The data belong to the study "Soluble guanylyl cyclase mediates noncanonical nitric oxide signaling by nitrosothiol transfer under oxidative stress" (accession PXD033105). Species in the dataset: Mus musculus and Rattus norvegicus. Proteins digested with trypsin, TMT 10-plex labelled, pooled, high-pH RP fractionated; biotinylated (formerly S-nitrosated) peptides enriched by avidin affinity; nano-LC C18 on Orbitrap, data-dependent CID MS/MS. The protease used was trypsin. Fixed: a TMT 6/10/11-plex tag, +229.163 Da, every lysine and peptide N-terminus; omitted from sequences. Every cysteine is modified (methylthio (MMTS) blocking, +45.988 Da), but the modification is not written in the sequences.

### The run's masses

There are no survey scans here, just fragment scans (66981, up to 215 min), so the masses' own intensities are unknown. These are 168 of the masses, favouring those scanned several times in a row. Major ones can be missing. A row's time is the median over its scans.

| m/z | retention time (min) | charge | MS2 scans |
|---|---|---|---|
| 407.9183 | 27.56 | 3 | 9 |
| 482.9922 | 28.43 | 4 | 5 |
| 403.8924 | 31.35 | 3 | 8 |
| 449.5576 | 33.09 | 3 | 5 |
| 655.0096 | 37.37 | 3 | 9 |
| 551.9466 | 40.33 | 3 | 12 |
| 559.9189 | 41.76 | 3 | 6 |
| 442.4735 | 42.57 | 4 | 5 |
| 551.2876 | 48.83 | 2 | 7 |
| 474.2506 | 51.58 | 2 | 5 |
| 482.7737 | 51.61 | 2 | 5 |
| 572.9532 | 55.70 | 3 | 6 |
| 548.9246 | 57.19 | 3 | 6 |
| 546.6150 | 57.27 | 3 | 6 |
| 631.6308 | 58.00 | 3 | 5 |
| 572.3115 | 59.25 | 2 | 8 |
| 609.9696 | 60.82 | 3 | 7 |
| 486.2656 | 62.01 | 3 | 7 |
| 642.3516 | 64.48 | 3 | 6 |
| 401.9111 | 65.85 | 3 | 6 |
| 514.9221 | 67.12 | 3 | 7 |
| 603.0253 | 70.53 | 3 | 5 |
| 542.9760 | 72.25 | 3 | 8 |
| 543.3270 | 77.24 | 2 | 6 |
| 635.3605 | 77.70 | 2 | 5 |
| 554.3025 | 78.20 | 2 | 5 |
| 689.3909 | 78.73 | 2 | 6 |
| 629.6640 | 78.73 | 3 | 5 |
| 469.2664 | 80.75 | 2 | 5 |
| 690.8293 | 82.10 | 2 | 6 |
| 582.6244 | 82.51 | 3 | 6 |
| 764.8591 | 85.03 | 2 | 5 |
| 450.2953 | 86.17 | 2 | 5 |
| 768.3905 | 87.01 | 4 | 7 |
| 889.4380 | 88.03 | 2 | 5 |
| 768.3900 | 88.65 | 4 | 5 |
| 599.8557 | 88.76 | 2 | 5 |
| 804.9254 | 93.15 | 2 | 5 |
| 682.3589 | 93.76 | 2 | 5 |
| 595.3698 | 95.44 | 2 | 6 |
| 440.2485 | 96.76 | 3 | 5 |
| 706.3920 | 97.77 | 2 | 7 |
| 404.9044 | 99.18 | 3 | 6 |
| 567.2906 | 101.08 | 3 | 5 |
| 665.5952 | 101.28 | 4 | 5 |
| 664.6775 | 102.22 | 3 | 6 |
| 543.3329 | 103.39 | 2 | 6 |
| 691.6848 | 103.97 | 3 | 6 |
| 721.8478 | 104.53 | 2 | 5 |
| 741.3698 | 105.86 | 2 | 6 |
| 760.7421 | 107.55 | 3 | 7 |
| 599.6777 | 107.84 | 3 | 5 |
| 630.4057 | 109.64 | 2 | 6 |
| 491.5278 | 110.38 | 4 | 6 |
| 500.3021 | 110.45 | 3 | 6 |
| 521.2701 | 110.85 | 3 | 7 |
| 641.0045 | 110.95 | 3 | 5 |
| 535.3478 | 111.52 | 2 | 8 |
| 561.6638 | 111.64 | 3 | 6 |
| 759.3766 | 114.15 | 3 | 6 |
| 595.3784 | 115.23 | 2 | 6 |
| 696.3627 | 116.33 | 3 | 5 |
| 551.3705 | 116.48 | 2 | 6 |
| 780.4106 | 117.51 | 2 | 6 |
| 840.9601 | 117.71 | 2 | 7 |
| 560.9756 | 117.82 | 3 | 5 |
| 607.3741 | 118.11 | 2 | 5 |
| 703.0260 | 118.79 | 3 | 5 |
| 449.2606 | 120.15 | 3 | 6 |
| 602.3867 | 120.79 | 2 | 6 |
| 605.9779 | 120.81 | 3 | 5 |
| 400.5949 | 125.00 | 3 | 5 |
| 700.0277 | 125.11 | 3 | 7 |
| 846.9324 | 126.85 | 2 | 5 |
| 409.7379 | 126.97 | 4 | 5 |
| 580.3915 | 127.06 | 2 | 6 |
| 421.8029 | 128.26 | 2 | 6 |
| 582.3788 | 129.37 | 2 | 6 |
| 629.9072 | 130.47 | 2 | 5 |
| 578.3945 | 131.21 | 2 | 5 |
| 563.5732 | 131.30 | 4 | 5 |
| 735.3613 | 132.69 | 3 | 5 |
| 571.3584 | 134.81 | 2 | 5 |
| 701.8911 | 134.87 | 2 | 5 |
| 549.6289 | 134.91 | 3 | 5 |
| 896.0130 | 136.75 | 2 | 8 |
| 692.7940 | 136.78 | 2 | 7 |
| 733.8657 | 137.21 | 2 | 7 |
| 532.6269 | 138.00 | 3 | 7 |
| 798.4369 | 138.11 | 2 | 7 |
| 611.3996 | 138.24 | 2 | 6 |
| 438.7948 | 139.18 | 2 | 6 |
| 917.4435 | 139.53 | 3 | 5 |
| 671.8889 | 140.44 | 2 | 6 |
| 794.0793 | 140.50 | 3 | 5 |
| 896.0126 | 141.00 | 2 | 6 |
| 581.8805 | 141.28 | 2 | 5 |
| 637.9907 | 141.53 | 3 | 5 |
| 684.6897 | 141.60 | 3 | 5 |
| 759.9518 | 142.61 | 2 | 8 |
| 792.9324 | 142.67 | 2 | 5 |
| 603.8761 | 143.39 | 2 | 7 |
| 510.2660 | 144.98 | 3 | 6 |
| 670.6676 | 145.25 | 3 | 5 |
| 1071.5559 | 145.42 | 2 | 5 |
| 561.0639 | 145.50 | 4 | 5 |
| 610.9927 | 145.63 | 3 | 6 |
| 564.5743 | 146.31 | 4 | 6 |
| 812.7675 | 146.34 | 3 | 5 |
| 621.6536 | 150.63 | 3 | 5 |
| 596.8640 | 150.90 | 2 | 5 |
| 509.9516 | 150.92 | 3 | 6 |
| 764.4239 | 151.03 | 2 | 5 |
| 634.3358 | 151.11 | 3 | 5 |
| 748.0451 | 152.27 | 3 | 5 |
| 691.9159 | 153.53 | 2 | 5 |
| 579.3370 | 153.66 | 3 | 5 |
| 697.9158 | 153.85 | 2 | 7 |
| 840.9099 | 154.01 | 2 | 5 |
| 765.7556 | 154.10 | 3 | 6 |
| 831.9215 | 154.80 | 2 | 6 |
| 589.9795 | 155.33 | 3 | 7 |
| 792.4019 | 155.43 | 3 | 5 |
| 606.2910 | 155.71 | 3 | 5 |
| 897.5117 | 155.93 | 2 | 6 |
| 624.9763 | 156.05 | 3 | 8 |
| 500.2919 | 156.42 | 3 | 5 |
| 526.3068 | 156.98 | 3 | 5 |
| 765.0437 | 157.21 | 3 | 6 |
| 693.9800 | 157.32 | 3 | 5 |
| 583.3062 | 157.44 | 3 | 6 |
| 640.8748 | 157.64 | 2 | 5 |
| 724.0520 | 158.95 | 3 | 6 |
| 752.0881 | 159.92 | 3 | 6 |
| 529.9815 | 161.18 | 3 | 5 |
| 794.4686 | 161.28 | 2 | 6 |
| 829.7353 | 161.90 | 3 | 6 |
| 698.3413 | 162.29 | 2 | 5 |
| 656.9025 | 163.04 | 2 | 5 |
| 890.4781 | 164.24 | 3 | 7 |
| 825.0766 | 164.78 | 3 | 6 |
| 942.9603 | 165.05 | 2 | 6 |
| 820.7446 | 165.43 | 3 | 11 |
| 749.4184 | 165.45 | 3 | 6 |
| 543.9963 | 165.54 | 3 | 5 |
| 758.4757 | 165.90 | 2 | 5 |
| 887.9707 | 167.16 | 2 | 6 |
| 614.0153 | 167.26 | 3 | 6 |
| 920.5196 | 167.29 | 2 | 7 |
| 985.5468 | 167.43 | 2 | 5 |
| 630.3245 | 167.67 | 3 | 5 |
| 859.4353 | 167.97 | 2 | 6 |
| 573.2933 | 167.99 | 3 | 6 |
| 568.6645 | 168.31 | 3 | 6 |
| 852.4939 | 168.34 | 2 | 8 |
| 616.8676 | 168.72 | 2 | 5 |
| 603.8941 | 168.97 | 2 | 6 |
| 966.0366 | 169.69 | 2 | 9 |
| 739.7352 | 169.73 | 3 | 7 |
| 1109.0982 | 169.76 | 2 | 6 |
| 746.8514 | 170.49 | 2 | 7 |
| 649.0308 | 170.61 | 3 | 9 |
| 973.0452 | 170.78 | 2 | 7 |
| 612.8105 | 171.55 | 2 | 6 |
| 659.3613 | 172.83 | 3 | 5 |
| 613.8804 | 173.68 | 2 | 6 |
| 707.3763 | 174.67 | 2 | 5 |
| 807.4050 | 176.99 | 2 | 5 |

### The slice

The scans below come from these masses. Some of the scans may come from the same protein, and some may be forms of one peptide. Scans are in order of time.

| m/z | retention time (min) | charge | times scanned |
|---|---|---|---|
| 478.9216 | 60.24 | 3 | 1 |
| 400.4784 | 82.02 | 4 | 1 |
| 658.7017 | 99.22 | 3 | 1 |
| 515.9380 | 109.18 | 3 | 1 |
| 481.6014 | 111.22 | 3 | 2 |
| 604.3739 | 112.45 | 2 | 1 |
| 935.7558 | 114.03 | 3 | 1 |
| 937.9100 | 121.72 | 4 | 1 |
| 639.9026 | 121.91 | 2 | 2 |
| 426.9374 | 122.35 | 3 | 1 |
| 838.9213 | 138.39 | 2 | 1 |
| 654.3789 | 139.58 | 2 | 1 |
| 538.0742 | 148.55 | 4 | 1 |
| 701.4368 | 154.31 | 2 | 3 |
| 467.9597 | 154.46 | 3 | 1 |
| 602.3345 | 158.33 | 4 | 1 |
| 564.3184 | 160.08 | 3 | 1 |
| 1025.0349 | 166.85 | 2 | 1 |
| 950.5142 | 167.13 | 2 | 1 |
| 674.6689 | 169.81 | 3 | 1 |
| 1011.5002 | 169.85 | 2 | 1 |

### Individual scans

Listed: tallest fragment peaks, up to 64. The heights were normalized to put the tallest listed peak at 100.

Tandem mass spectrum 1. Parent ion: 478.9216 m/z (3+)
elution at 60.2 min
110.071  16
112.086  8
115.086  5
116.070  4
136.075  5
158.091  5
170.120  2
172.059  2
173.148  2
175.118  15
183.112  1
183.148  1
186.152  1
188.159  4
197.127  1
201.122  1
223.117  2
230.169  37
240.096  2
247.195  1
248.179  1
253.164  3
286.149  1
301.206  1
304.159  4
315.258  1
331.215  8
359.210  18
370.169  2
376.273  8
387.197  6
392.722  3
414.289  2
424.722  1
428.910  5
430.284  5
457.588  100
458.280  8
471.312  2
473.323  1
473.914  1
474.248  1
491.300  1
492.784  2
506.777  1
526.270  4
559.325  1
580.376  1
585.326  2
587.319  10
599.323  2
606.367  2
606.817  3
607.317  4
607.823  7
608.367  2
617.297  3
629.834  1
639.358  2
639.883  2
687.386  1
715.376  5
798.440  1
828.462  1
Marked peaks: 175.118 [y1 +R], 304.159 [y2 +E], 424.722 [y6 2+], 359.210 [b1 +E], 458.280 [b2 +V], 587.319 [b3 +E], 715.376 [b4 +Q], 828.462 [b5 +L], 492.784 [b6 2+ +R], 158.091 [y1-NH3], 286.149 [y2-H2O], 387.197 [y3-CH4SO], 392.722 [y6-CH4SO 2+], 331.215 [a1], 430.284 [a2], 559.325 [a3], 687.386 [a4], 457.588 [parent-CH4SO 3+], 112.086 [immonium R-NH3], 230.169 [cleaved tag]
ID: EVEQLRM[+15.9949]ER (99%)
From: RNA-binding protein FXR1 (Fxr1, Q5XI81, Rattus norvegicus)

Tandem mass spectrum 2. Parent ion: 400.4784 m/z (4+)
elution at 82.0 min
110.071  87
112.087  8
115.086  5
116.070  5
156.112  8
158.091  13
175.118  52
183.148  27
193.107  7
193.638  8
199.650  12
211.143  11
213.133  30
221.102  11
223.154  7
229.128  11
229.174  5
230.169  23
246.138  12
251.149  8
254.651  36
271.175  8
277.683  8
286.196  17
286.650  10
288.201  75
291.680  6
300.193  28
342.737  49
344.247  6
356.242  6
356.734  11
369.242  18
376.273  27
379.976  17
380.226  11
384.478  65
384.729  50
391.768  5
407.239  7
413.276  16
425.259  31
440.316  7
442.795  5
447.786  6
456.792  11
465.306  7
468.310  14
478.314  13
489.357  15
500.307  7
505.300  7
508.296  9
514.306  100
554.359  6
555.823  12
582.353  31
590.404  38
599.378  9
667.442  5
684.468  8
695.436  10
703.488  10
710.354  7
Marked peaks: 175.118 [y1 +R], 288.201 [y2 +L], 425.259 [y3 +H], 213.133 [y3 2+], 286.650 [y4 2+ +M[+15.9949]], 193.638 [b1 2+ +R], 599.378 [b3 +VN], 300.193 [b3 2+], 356.734 [b4 2+ +I], 413.276 [b5 2+ +L], 456.792 [b6 2+ +S], 514.306 [b7 2+ +D], 158.091 [y1-NH3], 271.175 [y2-NH3], 508.296 [y4-CH4SO], 254.651 [y4-CH4SO 2+], 710.354 [y6-CH4SO], 468.310 [b2-NH3], 582.353 [b3-NH3], 291.680 [b3-NH3 2+], 695.436 [b4-NH3], 447.786 [b6-H2O 2+], 505.300 [b7-H2O 2+], 384.478 [parent-CH4SO 4+], 223.154 [int(HL-CO)], 251.149 [int(HL)], 110.071 [immonium H], 112.087 [immonium R-NH3], 230.169 [cleaved tag], 384.729 [parent-CH4SO 4+ iso1]
ID: RVNILSDM[+15.9949]HLR (99%)
From: RNA-binding protein FXR1 (Fxr1, Q5XI81, Rattus norvegicus)

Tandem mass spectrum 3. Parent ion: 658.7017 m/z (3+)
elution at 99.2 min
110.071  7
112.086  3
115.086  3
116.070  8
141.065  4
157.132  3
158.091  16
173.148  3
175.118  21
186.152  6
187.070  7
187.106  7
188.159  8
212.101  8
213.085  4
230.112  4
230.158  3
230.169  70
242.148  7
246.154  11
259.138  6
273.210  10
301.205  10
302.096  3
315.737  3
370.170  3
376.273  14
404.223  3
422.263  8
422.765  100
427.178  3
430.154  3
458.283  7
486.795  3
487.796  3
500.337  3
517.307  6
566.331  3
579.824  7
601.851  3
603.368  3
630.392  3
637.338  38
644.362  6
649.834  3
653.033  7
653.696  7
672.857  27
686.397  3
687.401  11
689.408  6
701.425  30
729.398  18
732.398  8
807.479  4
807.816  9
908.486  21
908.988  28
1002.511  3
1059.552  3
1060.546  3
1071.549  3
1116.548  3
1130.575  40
Marked peaks: 175.118 [y1 +R], 404.223 [y3 +QT], 517.307 [y4 +L], 630.392 [y5 +I], 701.425 [y6 +A], 1002.511 [y9 +GED], 1130.575 [y11 +AG], 301.205 [b1 +A], 422.765 [b4 2+ +KAD], 458.283 [b5 2+ +A], 486.795 [b6 2+ +G], 579.824 [b8 2+ +GE], 637.338 [b9 2+ +D], 672.857 [b10 2+ +A], 729.398 [b11 2+ +I], 158.091 [y1-NH3], 259.138 [y2-NH3], 273.210 [a1], 187.070 [int(AD)], 212.101 [int(QT-H2O)], 230.112 [int(QT)], 242.148 [int(LQ)], 302.096 [int(GED)], 112.086 [immonium R-NH3], 230.169 [cleaved tag]
ID: AKADAGGEDAILQTR (99%)
From: Ubiquitin-like-conjugating enzyme ATG3 (Atg3, Q6AZ50, Rattus norvegicus)

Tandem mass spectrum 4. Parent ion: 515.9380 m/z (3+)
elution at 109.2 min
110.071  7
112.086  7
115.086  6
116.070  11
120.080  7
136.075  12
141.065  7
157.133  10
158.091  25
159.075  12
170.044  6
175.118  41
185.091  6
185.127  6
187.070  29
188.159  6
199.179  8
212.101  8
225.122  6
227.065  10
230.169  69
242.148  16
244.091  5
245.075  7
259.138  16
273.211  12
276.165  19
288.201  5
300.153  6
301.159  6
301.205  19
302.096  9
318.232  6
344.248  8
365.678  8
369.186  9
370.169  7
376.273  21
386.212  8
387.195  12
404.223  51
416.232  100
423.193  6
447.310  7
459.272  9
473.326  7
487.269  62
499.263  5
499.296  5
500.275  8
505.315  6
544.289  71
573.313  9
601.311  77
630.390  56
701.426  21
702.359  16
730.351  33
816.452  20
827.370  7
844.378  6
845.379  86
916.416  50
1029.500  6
Compared with scan 3, the neutral mass is about 428.29 Da lighter. Recurring here: scan 3's b1, y1, y3, y5 and y6.
Marked peaks: 175.118 [y1 +R], 276.165 [y2 +T], 404.223 [y3 +Q], 630.390 [y5 +IL], 701.426 [y6 +A], 816.452 [y7 +D], 301.205 [b1 +A], 416.232 [b2 +D], 487.269 [b3 +A], 544.289 [b4 +G], 601.311 [b5 +G], 730.351 [b6 +E], 845.379 [b7 +D], 916.416 [b8 +A], 1029.500 [b9 +I], 158.091 [y1-NH3], 259.138 [y2-NH3], 386.212 [y3-H2O], 387.195 [y3-NH3], 499.296 [y4-H2O], 500.275 [y4-NH3], 827.370 [b7-H2O], 273.211 [a1], 459.272 [a3], 573.313 [a5], 702.359 [a6], 157.133 [int(AI-CO)], 159.075 [int(DA-CO)], 185.127 [int(AI)], 187.070 [int(DA)], 227.065 [int(ED-H2O)], 242.148 [int(LQ)], 244.091 [int(DAG)], 245.075 [int(ED)], 300.153 [int(DAI)], 302.096 [int(GED)], 112.086 [immonium R-NH3], 230.169 [cleaved tag]
ID: ADAGGEDAILQTR (99%)
From: Ubiquitin-like-conjugating enzyme ATG3 (Atg3, Q6AZ50, Rattus norvegicus)

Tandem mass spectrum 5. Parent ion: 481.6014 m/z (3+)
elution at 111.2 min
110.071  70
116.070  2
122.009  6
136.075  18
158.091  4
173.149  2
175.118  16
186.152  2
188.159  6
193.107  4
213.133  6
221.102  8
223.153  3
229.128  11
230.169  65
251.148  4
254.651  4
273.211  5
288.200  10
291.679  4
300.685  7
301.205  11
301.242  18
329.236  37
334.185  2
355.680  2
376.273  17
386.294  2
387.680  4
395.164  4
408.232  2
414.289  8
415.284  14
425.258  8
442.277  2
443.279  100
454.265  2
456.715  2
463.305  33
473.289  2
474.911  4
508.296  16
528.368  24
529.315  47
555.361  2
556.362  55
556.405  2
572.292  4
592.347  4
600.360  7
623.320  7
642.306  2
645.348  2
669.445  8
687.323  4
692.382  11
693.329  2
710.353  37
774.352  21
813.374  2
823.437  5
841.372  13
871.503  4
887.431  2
Relative to scan 2, this peptide measures about 156.10 Da lighter. Shared peaks include that scan's y1, y2, y3 and y3 2+. Moved by the same mass: scan 2's b3 to 443.279 (b2 here).
Marked peaks: 175.118 [y1 +R], 288.200 [y2 +L], 425.258 [y3 +H], 213.133 [y3 2+], 572.292 [y4 +M[+15.9949]], 687.323 [y5 +D], 774.352 [y6 +S], 387.680 [y6 2+], 887.431 [y7 +L], 329.236 [b1 +V], 443.279 [b2 +N], 556.362 [b3 +I], 669.445 [b4 +L], 871.503 [b6 +SD], 158.091 [y1-NH3], 408.232 [y3-NH3], 508.296 [y4-CH4SO], 623.320 [y5-CH4SO], 710.353 [y6-CH4SO], 355.680 [y6-CH4SO 2+], 823.437 [y7-CH4SO], 301.242 [a1], 415.284 [a2], 528.368 [a3], 223.153 [int(HL-CO)], 251.148 [int(HL)], 110.071 [immonium H], 230.169 [cleaved tag]
ID: VNILSDM[+15.9949]HLR (99%)
From: RNA-binding protein FXR1 (Fxr1, Q5XI81, Rattus norvegicus)

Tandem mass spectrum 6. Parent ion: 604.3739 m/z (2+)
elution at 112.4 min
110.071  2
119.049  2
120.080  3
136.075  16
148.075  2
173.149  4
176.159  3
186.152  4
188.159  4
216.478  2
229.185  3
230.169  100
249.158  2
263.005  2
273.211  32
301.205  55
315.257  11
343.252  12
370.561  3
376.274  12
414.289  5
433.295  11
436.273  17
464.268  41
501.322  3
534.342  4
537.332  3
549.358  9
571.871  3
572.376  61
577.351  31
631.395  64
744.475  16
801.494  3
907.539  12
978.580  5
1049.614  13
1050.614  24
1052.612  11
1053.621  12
Marked peaks: 376.274 [y1 +K], 433.295 [y2 +G], 534.342 [y3 +T], 631.395 [y4 +P], 744.475 [y5 +L], 907.539 [y6 +Y], 301.205 [b1 +A], 464.268 [b2 +Y], 577.351 [b3 +L], 273.211 [a1], 436.273 [a2], 549.358 [a3], 136.075 [immonium Y], 230.169 [cleaved tag]
ID: AYLPTGK (99%)
From: Ubiquitin-like-conjugating enzyme ATG3 (Atg3, Q6AZ50, Rattus norvegicus)

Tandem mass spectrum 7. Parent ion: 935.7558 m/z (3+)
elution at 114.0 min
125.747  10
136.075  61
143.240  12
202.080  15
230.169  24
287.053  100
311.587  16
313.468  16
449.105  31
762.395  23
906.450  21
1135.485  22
Marked peaks: 1135.485 [y10], 762.395 [b5], 906.450 [b7 +SG], 136.075 [immonium Y], 230.169 [cleaved tag]
ID: GPNYTSGYGTNSELSNPSETESER (60%)
From: RNA-binding protein FXR1 (Fxr1, Q5XI81, Rattus norvegicus), if the peptide is right

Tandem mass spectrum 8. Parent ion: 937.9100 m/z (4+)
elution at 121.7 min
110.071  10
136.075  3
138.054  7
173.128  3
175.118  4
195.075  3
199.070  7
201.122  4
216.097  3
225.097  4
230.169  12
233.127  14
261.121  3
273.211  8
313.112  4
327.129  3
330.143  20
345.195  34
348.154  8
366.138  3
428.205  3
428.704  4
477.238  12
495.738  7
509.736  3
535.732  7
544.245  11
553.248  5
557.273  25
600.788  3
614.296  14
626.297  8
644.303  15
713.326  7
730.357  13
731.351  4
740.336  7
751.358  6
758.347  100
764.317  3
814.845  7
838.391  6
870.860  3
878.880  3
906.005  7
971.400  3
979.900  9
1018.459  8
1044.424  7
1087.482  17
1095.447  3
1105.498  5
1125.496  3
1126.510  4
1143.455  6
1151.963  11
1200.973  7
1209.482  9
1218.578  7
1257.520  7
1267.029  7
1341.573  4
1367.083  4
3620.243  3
Marked peaks: 175.118 [y1 +R], 477.238 [y4 +STN], 614.296 [y5 +H], 751.358 [y6 +H], 838.391 [y7 +S], 1125.496 [y10 +ASE], 1341.573 [y12 +TD], 764.317 [y14 2+ +AD], 814.845 [y15 2+ +T], 878.880 [y16 2+ +Q], 979.900 [y18 2+ +SD], 1044.424 [y19 2+ +E], 1151.963 [y21 2+ +NT], 1209.482 [y22 2+ +D], 345.195 [b1 +D], 557.273 [b3 +PD], 644.303 [b4 +S], 758.347 [b5 +N], 1018.459 [b7 +PY], 1105.498 [b8 +S], 1218.578 [b9 +L], 971.400 [y18-NH3 2+], 1143.455 [y21-NH3 2+], 1200.973 [y22-NH3 2+], 1257.520 [y23-NH3 2+], 626.297 [b4-H2O], 740.336 [b5-H2O], 1087.482 [b8-H2O], 730.357 [a5], 173.128 [int(SL-CO)], 201.122 [int(SL)], 216.097 [int(NT)], 225.097 [int(SH)], 233.127 [int(PY-CO)], 261.121 [int(PY)], 330.143 [int(PYS-H2O)], 348.154 [int(PYS)], 110.071 [immonium H], 136.075 [immonium Y], 230.169 [cleaved tag]
ID: DPDSNPYSLLDNTESDQTADTDASESHHSTNR (99%)
From: RNA-binding protein FXR1 (Fxr1, Q5XI81, Rattus norvegicus)

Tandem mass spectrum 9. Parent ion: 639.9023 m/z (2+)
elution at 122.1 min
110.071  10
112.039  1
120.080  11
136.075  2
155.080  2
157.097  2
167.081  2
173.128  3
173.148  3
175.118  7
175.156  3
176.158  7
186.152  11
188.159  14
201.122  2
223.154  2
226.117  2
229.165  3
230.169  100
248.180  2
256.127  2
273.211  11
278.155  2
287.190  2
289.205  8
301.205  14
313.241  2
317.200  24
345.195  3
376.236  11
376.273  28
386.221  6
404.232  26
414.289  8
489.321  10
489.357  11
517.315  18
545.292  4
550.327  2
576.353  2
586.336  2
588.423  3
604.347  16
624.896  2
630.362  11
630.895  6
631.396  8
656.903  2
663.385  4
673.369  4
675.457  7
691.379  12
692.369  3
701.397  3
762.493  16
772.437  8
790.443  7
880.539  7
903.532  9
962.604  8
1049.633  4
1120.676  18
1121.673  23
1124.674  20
Marked peaks: 376.273 [y1 +K], 489.357 [y2 +L], 588.423 [y3 +V], 675.457 [y4 +S], 762.493 [y5 +S], 962.604 [y7 +SI], 317.200 [b1 +S], 404.232 [b2 +S], 517.315 [b3 +I], 604.347 [b4 +S], 691.379 [b5 +S], 790.443 [b6 +V], 903.532 [b7 +L], 386.221 [b2-H2O], 586.336 [b4-H2O], 673.369 [b5-H2O], 772.437 [b6-H2O], 289.205 [a1], 376.236 [a2], 489.321 [a3], 576.353 [a4], 663.385 [a5], 630.895 [parent-H2O 2+], 173.128 [int(SI-CO)], 201.122 [int(SI)], 230.169 [cleaved tag], 631.396 [parent-H2O 2+ iso1]
ID: SSISSVLK (99%)
From: RNA-binding protein FXR1 (Fxr1, Q5XI81, Rattus norvegicus) (or a close relative)

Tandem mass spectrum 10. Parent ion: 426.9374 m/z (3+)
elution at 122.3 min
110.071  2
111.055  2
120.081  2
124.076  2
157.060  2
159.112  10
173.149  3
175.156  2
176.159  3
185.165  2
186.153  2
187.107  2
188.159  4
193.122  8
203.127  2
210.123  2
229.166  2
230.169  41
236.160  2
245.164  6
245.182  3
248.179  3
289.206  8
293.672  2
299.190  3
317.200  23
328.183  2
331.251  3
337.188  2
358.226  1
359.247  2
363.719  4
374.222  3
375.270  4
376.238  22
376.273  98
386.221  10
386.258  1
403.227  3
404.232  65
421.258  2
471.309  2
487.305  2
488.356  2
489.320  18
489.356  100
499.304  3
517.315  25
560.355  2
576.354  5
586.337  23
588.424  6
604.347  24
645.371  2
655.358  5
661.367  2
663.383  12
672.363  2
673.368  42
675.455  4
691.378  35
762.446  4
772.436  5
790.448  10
Same neutral mass as scan 9, at another charge and at about the same time. The peaks in common include that scan's b3, b4, b5, b6, y1, y2, y3 and y4.
Marked peaks: 376.273 [y1 +K], 489.356 [y2 +L], 245.182 [y2 2+], 588.424 [y3 +V], 675.455 [y4 +S], 317.200 [b1 +S], 404.232 [b2 +S], 517.315 [b3 +I], 604.347 [b4 +S], 691.378 [b5 +S], 790.448 [b6 +V], 359.247 [y1-NH3], 386.221 [b2-H2O], 499.304 [b3-H2O], 586.337 [b4-H2O], 673.368 [b5-H2O], 772.436 [b6-H2O], 289.206 [a1], 376.238 [a2], 489.320 [a3], 576.354 [a4], 663.383 [a5], 762.446 [a6], 421.258 [parent-NH3 3+], 159.112 [int(SV-CO)], 187.107 [int(SV)], 230.169 [cleaved tag]
ID: SSISSVLK (99%)
From: RNA-binding protein FXR1 (Fxr1, Q5XI81, Rattus norvegicus) (or a close relative)

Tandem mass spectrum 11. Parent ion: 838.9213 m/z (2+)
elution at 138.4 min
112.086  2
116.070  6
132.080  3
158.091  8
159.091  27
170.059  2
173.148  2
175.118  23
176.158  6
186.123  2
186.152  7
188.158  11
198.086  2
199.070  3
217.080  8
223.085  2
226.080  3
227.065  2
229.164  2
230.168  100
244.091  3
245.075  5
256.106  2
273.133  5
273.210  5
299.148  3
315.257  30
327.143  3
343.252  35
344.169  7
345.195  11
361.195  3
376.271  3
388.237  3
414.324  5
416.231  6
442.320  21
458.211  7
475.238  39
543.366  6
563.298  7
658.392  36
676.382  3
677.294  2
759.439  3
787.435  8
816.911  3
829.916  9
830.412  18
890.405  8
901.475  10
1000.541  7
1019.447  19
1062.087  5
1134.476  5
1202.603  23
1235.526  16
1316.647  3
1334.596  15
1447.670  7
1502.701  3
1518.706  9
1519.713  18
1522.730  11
Marked peaks: 175.118 [y1 +R], 361.195 [y2 +W], 475.238 [y3 +N], 677.294 [y5 +SD], 890.405 [y7 +NV], 1019.447 [y8 +E], 1134.476 [y9 +D], 1235.526 [y10 +T], 1334.596 [y11 +V], 343.252 [b1 +L], 442.320 [b2 +V], 543.366 [b3 +T], 658.392 [b4 +D], 787.435 [b5 +E], 901.475 [b6 +N], 1000.541 [b7 +V], 1202.603 [b9 +SD], 1316.647 [b10 +N], 158.091 [y1-NH3], 344.169 [y2-NH3], 458.211 [y3-NH3], 315.257 [a1], 414.324 [a2], 759.439 [a5], 829.916 [parent-H2O 2+], 830.412 [parent-NH3 2+], 199.070 [int(TD-H2O)], 217.080 [int(TD)], 226.080 [int(EN-H2O)], 227.065 [int(DE-H2O)], 244.091 [int(EN)], 245.075 [int(DE)], 112.086 [immonium R-NH3], 159.091 [immonium W], 230.168 [cleaved tag]
ID: LVTDENVSDNWR (99%)
From: Low molecular weight phosphotyrosine protein phosphatase (Acp1, P41498, Rattus norvegicus)

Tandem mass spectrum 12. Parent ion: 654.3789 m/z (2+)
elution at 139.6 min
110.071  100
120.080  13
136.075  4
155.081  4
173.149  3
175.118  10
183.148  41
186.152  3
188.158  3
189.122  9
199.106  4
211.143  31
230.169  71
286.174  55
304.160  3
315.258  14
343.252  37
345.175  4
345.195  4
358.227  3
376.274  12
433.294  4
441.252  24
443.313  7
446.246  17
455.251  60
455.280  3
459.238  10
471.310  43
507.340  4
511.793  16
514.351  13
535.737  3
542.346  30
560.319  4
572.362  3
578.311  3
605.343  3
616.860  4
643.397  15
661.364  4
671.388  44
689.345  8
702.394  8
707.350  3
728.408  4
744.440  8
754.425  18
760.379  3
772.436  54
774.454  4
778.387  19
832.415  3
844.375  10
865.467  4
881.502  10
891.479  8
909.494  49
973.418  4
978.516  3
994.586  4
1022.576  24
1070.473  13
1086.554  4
Marked peaks: 189.122 [y2 +LG], 286.174 [y3 +P], 343.252 [b1 +L], 471.310 [b2 +Q], 542.346 [b3 +A], 671.388 [b4 +E], 772.436 [b5 +T], 909.494 [b6 +H], 455.251 [b6 2+], 1022.576 [b7 +L], 511.793 [b7 2+], 560.319 [b8 2+ +P], 616.860 [b9 2+ +L], 754.425 [b5-H2O], 891.479 [b6-H2O], 446.246 [b6-H2O 2+], 315.258 [a1], 443.313 [a2], 514.351 [a3], 643.397 [a4], 744.440 [a5], 881.502 [a6], 994.586 [a7], 183.148 [int(LP-CO)], 211.143 [int(LP)], 110.071 [immonium H], 230.169 [cleaved tag]
ID: LQAETHLPLG (99%)
From: Interleukin-1 receptor type 1 (Il1r1, Q02955, Rattus norvegicus)

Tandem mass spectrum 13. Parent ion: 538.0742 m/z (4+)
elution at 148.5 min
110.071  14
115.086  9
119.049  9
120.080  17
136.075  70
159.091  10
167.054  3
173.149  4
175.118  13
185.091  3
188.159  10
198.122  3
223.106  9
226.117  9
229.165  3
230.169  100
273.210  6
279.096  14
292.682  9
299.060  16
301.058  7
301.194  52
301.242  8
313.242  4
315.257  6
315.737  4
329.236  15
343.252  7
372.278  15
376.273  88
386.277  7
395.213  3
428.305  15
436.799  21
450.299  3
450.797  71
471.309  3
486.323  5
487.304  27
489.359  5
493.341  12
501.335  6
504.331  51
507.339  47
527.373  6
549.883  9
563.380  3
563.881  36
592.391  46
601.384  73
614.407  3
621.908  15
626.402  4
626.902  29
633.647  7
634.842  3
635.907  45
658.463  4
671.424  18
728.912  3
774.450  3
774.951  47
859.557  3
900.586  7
Marked peaks: 376.273 [y1 +K], 504.331 [y2 +Q], 601.384 [y3 +P], 301.194 [y3 2+], 658.463 [b2 +AK], 386.277 [b3 2+ +I], 900.586 [b4 +E], 450.797 [b4 2+], 507.339 [b5 2+ +L], 563.881 [b6 2+ +L], 592.391 [b7 2+ +G], 635.907 [b8 2+ +S], 774.951 [b10 2+ +YD], 486.323 [y2-H2O], 487.304 [y2-NH3], 292.682 [y3-NH3 2+], 626.902 [b8-H2O 2+], 273.210 [a1], 198.122 [int(PQ-CO)], 226.117 [int(PQ)], 279.096 [int(YD)], 136.075 [immonium Y], 230.169 [cleaved tag]
ID: AKIELLGSYDPQK (99%)
From: Low molecular weight phosphotyrosine protein phosphatase (Acp1, P41498, Rattus norvegicus)

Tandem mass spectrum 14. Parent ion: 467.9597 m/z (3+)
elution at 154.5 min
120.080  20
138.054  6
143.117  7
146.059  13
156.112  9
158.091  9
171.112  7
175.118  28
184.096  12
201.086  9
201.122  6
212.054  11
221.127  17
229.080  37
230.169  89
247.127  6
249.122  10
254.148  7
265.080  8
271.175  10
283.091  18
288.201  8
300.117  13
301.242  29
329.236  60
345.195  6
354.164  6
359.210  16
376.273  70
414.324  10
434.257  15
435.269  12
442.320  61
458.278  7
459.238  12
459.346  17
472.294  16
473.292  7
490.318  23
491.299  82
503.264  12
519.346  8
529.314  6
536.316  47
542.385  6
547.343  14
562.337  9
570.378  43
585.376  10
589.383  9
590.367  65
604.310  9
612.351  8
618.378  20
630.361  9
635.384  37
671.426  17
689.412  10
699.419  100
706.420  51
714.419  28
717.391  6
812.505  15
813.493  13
Marked peaks: 376.273 [y1 +K], 491.299 [y2 +D], 590.367 [y3 +V], 329.236 [b1 +V], 442.320 [b2 +I], 570.378 [b3 +Q], 699.419 [b4 +E], 812.505 [b5 +I], 473.292 [y2-H2O], 301.242 [a1], 414.324 [a2], 542.385 [a3], 671.426 [a4], 230.169 [cleaved tag]
ID: VIQEIVDK (99%)
From: RNA-binding protein FXR1 (Fxr1, Q5XI81, Rattus norvegicus)

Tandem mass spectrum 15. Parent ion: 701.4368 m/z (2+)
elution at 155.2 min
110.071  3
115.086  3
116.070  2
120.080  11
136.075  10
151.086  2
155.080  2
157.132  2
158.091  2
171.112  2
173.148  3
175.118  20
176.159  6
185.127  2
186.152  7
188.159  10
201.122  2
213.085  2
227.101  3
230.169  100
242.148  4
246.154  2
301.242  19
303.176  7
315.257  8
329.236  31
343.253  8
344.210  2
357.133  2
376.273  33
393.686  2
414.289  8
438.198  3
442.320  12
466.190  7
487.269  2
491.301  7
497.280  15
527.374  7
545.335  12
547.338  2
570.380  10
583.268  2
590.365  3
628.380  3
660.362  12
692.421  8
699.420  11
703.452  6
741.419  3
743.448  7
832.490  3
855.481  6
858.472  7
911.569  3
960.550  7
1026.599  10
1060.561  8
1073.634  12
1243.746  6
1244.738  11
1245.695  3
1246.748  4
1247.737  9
The same neutral mass as scan 14, at another charge. Shared peaks include scan 14's b1, b2, b3, b4, y1, y2 and y3.
Marked peaks: 376.273 [y1 +K], 491.301 [y2 +D], 590.365 [y3 +V], 703.452 [y4 +I], 832.490 [y5 +E], 960.550 [y6 +Q], 1073.634 [y7 +I], 329.236 [b1 +V], 442.320 [b2 +I], 570.380 [b3 +Q], 699.420 [b4 +E], 911.569 [b6 +IV], 1026.599 [b7 +D], 301.242 [a1], 230.169 [cleaved tag]
ID: VIQEIVDK (99%)
From: RNA-binding protein FXR1 (Fxr1, Q5XI81, Rattus norvegicus)

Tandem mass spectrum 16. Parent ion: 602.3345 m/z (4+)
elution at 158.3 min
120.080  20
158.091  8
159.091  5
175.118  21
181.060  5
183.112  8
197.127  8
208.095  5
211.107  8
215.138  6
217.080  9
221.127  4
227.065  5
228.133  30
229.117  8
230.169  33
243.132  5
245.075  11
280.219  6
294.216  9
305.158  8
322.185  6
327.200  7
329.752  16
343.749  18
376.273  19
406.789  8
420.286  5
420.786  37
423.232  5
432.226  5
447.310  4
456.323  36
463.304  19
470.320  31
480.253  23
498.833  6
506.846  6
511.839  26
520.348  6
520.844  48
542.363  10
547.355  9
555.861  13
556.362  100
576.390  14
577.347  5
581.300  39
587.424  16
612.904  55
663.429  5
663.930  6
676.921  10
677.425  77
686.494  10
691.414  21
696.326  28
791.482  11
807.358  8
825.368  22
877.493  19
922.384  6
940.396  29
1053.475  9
Marked peaks: 175.118 [y1 +R], 322.185 [y2 +F], 423.232 [y3 +T], 480.253 [y4 +G], 581.300 [y5 +T], 696.326 [y6 +D], 825.368 [y7 +E], 940.396 [y8 +D], 1053.475 [y9 +L], 587.424 [b1 +K], 294.216 [b1 2+], 686.494 [b2 +V], 343.749 [b2 2+], 420.786 [b4 2+ +PG], 470.320 [b5 2+ +V], 520.844 [b6 2+ +T], 556.362 [b7 2+ +A], 612.904 [b8 2+ +I], 677.425 [b9 2+ +E], 791.482 [b11 2+ +LD], 158.091 [y1-NH3], 305.158 [y2-NH3], 807.358 [y7-H2O], 922.384 [y8-H2O], 511.839 [b6-H2O 2+], 547.355 [b7-H2O 2+], 197.127 [int(VP)], 215.138 [int(IE-CO)], 217.080 [int(DT)], 227.065 [int(DE-H2O)], 229.117 [int(LD)], 243.132 [int(IE)], 245.075 [int(DE)], 120.080 [immonium F], 230.169 [cleaved tag]
ID: KVPGVTAIELDEDTGTFR (99%)
From: RNA-binding protein FXR1 (Fxr1, Q5XI81, Rattus norvegicus)

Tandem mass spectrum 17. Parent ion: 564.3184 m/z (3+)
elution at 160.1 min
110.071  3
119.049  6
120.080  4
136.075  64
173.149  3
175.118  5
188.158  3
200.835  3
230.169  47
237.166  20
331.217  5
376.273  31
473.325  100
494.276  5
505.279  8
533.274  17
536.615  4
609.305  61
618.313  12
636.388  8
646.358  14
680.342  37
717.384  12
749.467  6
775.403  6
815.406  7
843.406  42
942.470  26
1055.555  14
Marked peaks: 376.273 [y1 +K], 473.325 [y2 +P], 237.166 [y2 2+], 636.388 [y3 +Y], 749.467 [y4 +L], 331.217 [b1 +T], 494.276 [b2 +Y], 609.305 [b3 +D], 680.342 [b4 +A], 843.406 [b5 +Y], 942.470 [b6 +V], 1055.555 [b7 +L], 815.406 [a5], 136.075 [immonium Y], 230.169 [cleaved tag]
ID: TYDAYVLYPK (99%)
From: Interleukin-1 receptor type 1 (Il1r1, Q02955, Rattus norvegicus)

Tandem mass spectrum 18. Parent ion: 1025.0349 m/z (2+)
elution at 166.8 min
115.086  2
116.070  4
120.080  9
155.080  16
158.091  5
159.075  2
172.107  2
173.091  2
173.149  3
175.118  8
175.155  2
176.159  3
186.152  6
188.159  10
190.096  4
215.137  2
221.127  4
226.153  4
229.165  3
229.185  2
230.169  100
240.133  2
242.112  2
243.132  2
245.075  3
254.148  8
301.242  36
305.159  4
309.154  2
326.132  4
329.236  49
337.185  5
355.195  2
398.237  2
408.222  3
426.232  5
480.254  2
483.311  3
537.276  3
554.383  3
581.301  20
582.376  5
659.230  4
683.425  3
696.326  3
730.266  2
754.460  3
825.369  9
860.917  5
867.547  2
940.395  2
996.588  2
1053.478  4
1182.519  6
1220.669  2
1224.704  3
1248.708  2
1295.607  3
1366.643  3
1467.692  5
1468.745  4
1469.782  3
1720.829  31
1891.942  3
Relative to scan 16, the neutral mass is about 357.25 Da lighter. Recurring here: scan 16's y1, y4, y5, y6, y7, y8 and y9. Shifted by that mass: that scan's b2 to 329.236 (b1 here).
Marked peaks: 175.118 [y1 +R], 480.254 [y4 +GTF], 581.301 [y5 +T], 696.326 [y6 +D], 825.369 [y7 +E], 940.395 [y8 +D], 1053.478 [y9 +L], 1182.519 [y10 +E], 1295.607 [y11 +I], 1366.643 [y12 +A], 1467.692 [y13 +T], 1720.829 [y16 +PGV], 860.917 [y16 2+], 329.236 [b1 +V], 483.311 [b3 +PG], 582.376 [b4 +V], 683.425 [b5 +T], 754.460 [b6 +A], 867.547 [b7 +I], 996.588 [b8 +E], 1224.704 [b10 +LD], 158.091 [y1-NH3], 305.159 [y2-NH3], 301.242 [a1], 554.383 [a4], 155.080 [int(PG)], 159.075 [int(TG)], 173.091 [int(TA)], 215.137 [int(IE-CO)], 243.132 [int(IE)], 245.075 [int(DE)], 254.148 [int(PGV)], 355.195 [int(PGVT)], 426.232 [int(PGVTA)], 120.080 [immonium F], 230.169 [cleaved tag]
ID: VPGVTAIELDEDTGTFR (99%)
From: RNA-binding protein FXR1 (Fxr1, Q5XI81, Rattus norvegicus)

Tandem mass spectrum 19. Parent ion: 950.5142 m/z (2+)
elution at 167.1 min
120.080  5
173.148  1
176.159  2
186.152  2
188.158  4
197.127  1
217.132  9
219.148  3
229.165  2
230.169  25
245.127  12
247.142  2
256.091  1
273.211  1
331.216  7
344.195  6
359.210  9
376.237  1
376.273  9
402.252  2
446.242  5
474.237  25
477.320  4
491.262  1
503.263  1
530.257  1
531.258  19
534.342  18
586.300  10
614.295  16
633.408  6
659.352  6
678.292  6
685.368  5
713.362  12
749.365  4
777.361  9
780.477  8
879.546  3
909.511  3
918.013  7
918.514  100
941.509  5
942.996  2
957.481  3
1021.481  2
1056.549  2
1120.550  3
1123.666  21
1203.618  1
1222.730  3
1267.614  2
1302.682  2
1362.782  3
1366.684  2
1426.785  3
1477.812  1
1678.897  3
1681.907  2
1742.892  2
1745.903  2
Marked peaks: 376.273 [y1 +K], 477.320 [y2 +T], 534.342 [y3 +G], 633.408 [y4 +V], 780.477 [y5 +F], 879.546 [y6 +V], 1123.666 [y8 +PF], 1222.730 [y9 +V], 1426.785 [y11 +GM[+15.9949]], 359.210 [b1 +E], 474.237 [b2 +D], 531.258 [b3 +G], 678.292 [b4 +M[+15.9949]], 777.361 [b5 +V], 1021.481 [b7 +PF], 1120.550 [b8 +V], 1267.614 [b9 +F], 1366.684 [b10 +V], 1362.782 [y11-CH4SO], 1477.812 [y12-CH4SO], 614.295 [b4-CH4SO], 713.362 [b5-CH4SO], 957.481 [b7-CH4SO], 1056.549 [b8-CH4SO], 1203.618 [b9-CH4SO], 1302.682 [b10-CH4SO], 331.216 [a1], 446.242 [a2], 503.263 [a3], 749.365 [a5], 918.514 [parent-CH4SO 2+], 941.509 [parent-H2O 2+], 344.195 [int(VPF)], 491.262 [int(PFVF)], 120.080 [immonium F], 230.169 [cleaved tag]
ID: EDGM[+15.9949]VPFVFVGTK (99%)
From: RNA-binding protein FXR1 (Fxr1, Q5XI81, Rattus norvegicus)

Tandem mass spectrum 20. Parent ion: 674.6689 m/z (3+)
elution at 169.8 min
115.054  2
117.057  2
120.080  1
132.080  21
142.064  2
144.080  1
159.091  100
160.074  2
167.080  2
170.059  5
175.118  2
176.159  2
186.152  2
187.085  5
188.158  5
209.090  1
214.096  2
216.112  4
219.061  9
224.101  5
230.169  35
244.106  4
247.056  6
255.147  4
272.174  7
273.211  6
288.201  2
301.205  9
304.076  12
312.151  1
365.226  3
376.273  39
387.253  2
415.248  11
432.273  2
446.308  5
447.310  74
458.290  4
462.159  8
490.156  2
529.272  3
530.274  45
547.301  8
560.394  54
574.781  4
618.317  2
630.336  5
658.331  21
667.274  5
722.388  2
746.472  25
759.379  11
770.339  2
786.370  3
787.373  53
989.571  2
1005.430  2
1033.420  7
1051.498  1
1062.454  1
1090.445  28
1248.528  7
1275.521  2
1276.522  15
Marked peaks: 376.273 [y1 +K], 447.310 [y2 +A], 560.394 [y3 +L], 746.472 [y4 +W], 989.571 [y6 +GW], 618.317 [y8 2+ +PC], 301.205 [b1 +A], 415.248 [b2 +N], 530.274 [b3 +D], 658.331 [b4 +Q], 787.373 [b5 +E], 1033.420 [b7 +PC], 1090.445 [b8 +G], 1276.522 [b9 +W], 365.226 [y4-NH3 2+], 273.211 [a1], 387.253 [a2], 630.336 [a4], 759.379 [a5], 1005.430 [a7], 1062.454 [a8], 1248.528 [a9], 216.112 [int(GW-CO)], 219.061 [int(PC-CO)], 244.106 [int(GW)], 247.056 [int(PC)], 304.076 [int(PCG)], 490.156 [int(PCGW)], 159.091 [immonium W], 230.169 [cleaved tag]
ID: ANDQEPCGWWLAK (99%)
From: RNA-binding protein FXR1 (Fxr1, Q5XI81, Rattus norvegicus)

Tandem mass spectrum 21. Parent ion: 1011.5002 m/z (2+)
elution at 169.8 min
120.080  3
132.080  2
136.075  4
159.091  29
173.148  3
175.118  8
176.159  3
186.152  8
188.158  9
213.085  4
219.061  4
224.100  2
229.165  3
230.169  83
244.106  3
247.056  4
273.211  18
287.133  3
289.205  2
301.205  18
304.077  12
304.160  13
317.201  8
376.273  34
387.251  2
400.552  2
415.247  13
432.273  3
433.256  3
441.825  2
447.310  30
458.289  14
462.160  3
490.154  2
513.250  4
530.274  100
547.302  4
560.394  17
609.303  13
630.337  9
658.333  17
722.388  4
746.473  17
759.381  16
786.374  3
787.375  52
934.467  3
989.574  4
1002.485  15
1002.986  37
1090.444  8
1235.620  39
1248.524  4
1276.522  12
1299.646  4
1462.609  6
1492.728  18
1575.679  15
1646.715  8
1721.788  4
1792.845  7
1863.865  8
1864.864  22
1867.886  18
Same neutral mass as scan 20, in a different charge state and at about the same time. Shared peaks include that scan's b5, b8, b9, y1, y2, y3, y4 and y6.
Marked peaks: 376.273 [y1 +K], 447.310 [y2 +A], 560.394 [y3 +L], 746.473 [y4 +W], 989.574 [y6 +GW], 1235.620 [y8 +PC], 1492.728 [y10 +QE], 1721.788 [y12 +ND], 301.205 [b1 +A], 415.247 [b2 +N], 530.274 [b3 +D], 658.333 [b4 +Q], 787.375 [b5 +E], 1090.444 [b8 +PCG], 1276.522 [b9 +W], 1462.609 [b10 +W], 1575.679 [b11 +L], 1646.715 [b12 +A], 513.250 [b3-NH3], 273.211 [a1], 387.251 [a2], 630.337 [a4], 759.381 [a5], 1248.524 [a9], 1002.485 [parent-H2O 2+], 1002.986 [parent-NH3 2+], 219.061 [int(PC-CO)], 244.106 [int(GW)], 247.056 [int(PC)], 304.077 [int(PCG)], 490.154 [int(PCGW)], 159.091 [immonium W], 230.169 [cleaved tag]
ID: ANDQEPCGWWLAK (99%)
From: RNA-binding protein FXR1 (Fxr1, Q5XI81, Rattus norvegicus)

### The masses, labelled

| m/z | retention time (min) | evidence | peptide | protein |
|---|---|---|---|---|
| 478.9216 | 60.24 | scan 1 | EVEQLRM[+15.9949]ER | Fxr1 |
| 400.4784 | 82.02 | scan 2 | RVNILSDM[+15.9949]HLR | Fxr1 |
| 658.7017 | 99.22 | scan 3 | AKADAGGEDAILQTR | Atg3 |
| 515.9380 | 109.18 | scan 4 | ADAGGEDAILQTR | Atg3 |
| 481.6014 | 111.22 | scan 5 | VNILSDM[+15.9949]HLR | Fxr1 |
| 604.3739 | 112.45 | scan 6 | AYLPTGK | Atg3 |
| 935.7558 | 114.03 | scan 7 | GPNYTSGYGTNSELSNPSETESER (uncertain) | Fxr1, if the peptide is right |
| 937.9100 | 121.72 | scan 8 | DPDSNPYSLLDNTESDQTADTDASESHHSTNR | Fxr1 |
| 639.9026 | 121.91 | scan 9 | SSISSVLK | Fxr1 (or a close relative) |
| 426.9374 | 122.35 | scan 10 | SSISSVLK | Fxr1 (or a close relative) |
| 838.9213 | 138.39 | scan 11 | LVTDENVSDNWR | Acp1 |
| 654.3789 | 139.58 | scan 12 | LQAETHLPLG | Il1r1 |
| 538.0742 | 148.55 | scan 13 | AKIELLGSYDPQK | Acp1 |
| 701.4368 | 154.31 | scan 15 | VIQEIVDK | Fxr1 |
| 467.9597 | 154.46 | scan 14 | VIQEIVDK | Fxr1 |
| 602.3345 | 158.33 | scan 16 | KVPGVTAIELDEDTGTFR | Fxr1 |
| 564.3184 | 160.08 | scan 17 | TYDAYVLYPK | Il1r1 |
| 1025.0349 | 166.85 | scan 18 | VPGVTAIELDEDTGTFR | Fxr1 |
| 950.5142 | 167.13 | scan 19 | EDGM[+15.9949]VPFVFVGTK | Fxr1 |
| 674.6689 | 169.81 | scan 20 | ANDQEPCGWWLAK | Fxr1 |
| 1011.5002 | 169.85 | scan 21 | ANDQEPCGWWLAK | Fxr1 |

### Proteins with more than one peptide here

- Scans 1, 2, 5, 8, 9, 10, 14, 15, 16, 18, 19, 20 and 21: 10 peptides of RNA-binding protein FXR1 (Fxr1, Q5XI81, Rattus norvegicus). These scans cover residues 71-83, 180-190, 246-263, 303-310, 329-341, 360-368 and 492-531 of its 568 residues. 1 of the peptides could also come from a close relative. Scan 7 may belong here too.
- Scans 3, 4 and 6: 3 peptides of Ubiquitin-like-conjugating enzyme ATG3 (Atg3, Q6AZ50, Rattus norvegicus). These scans cover residues 65-71 and 184-198 of its 314 residues.
- Scans 11 and 13: 2 peptides of Low molecular weight phosphotyrosine protein phosphatase (Acp1, P41498, Rattus norvegicus). These scans cover residues 30-41 and 112-124 of its 158 residues.
- Scans 12 and 17: 2 peptides of Interleukin-1 receptor type 1 (Il1r1, Q02955, Rattus norvegicus). These scans cover residues 387-396 and 567-576 of its 576 residues.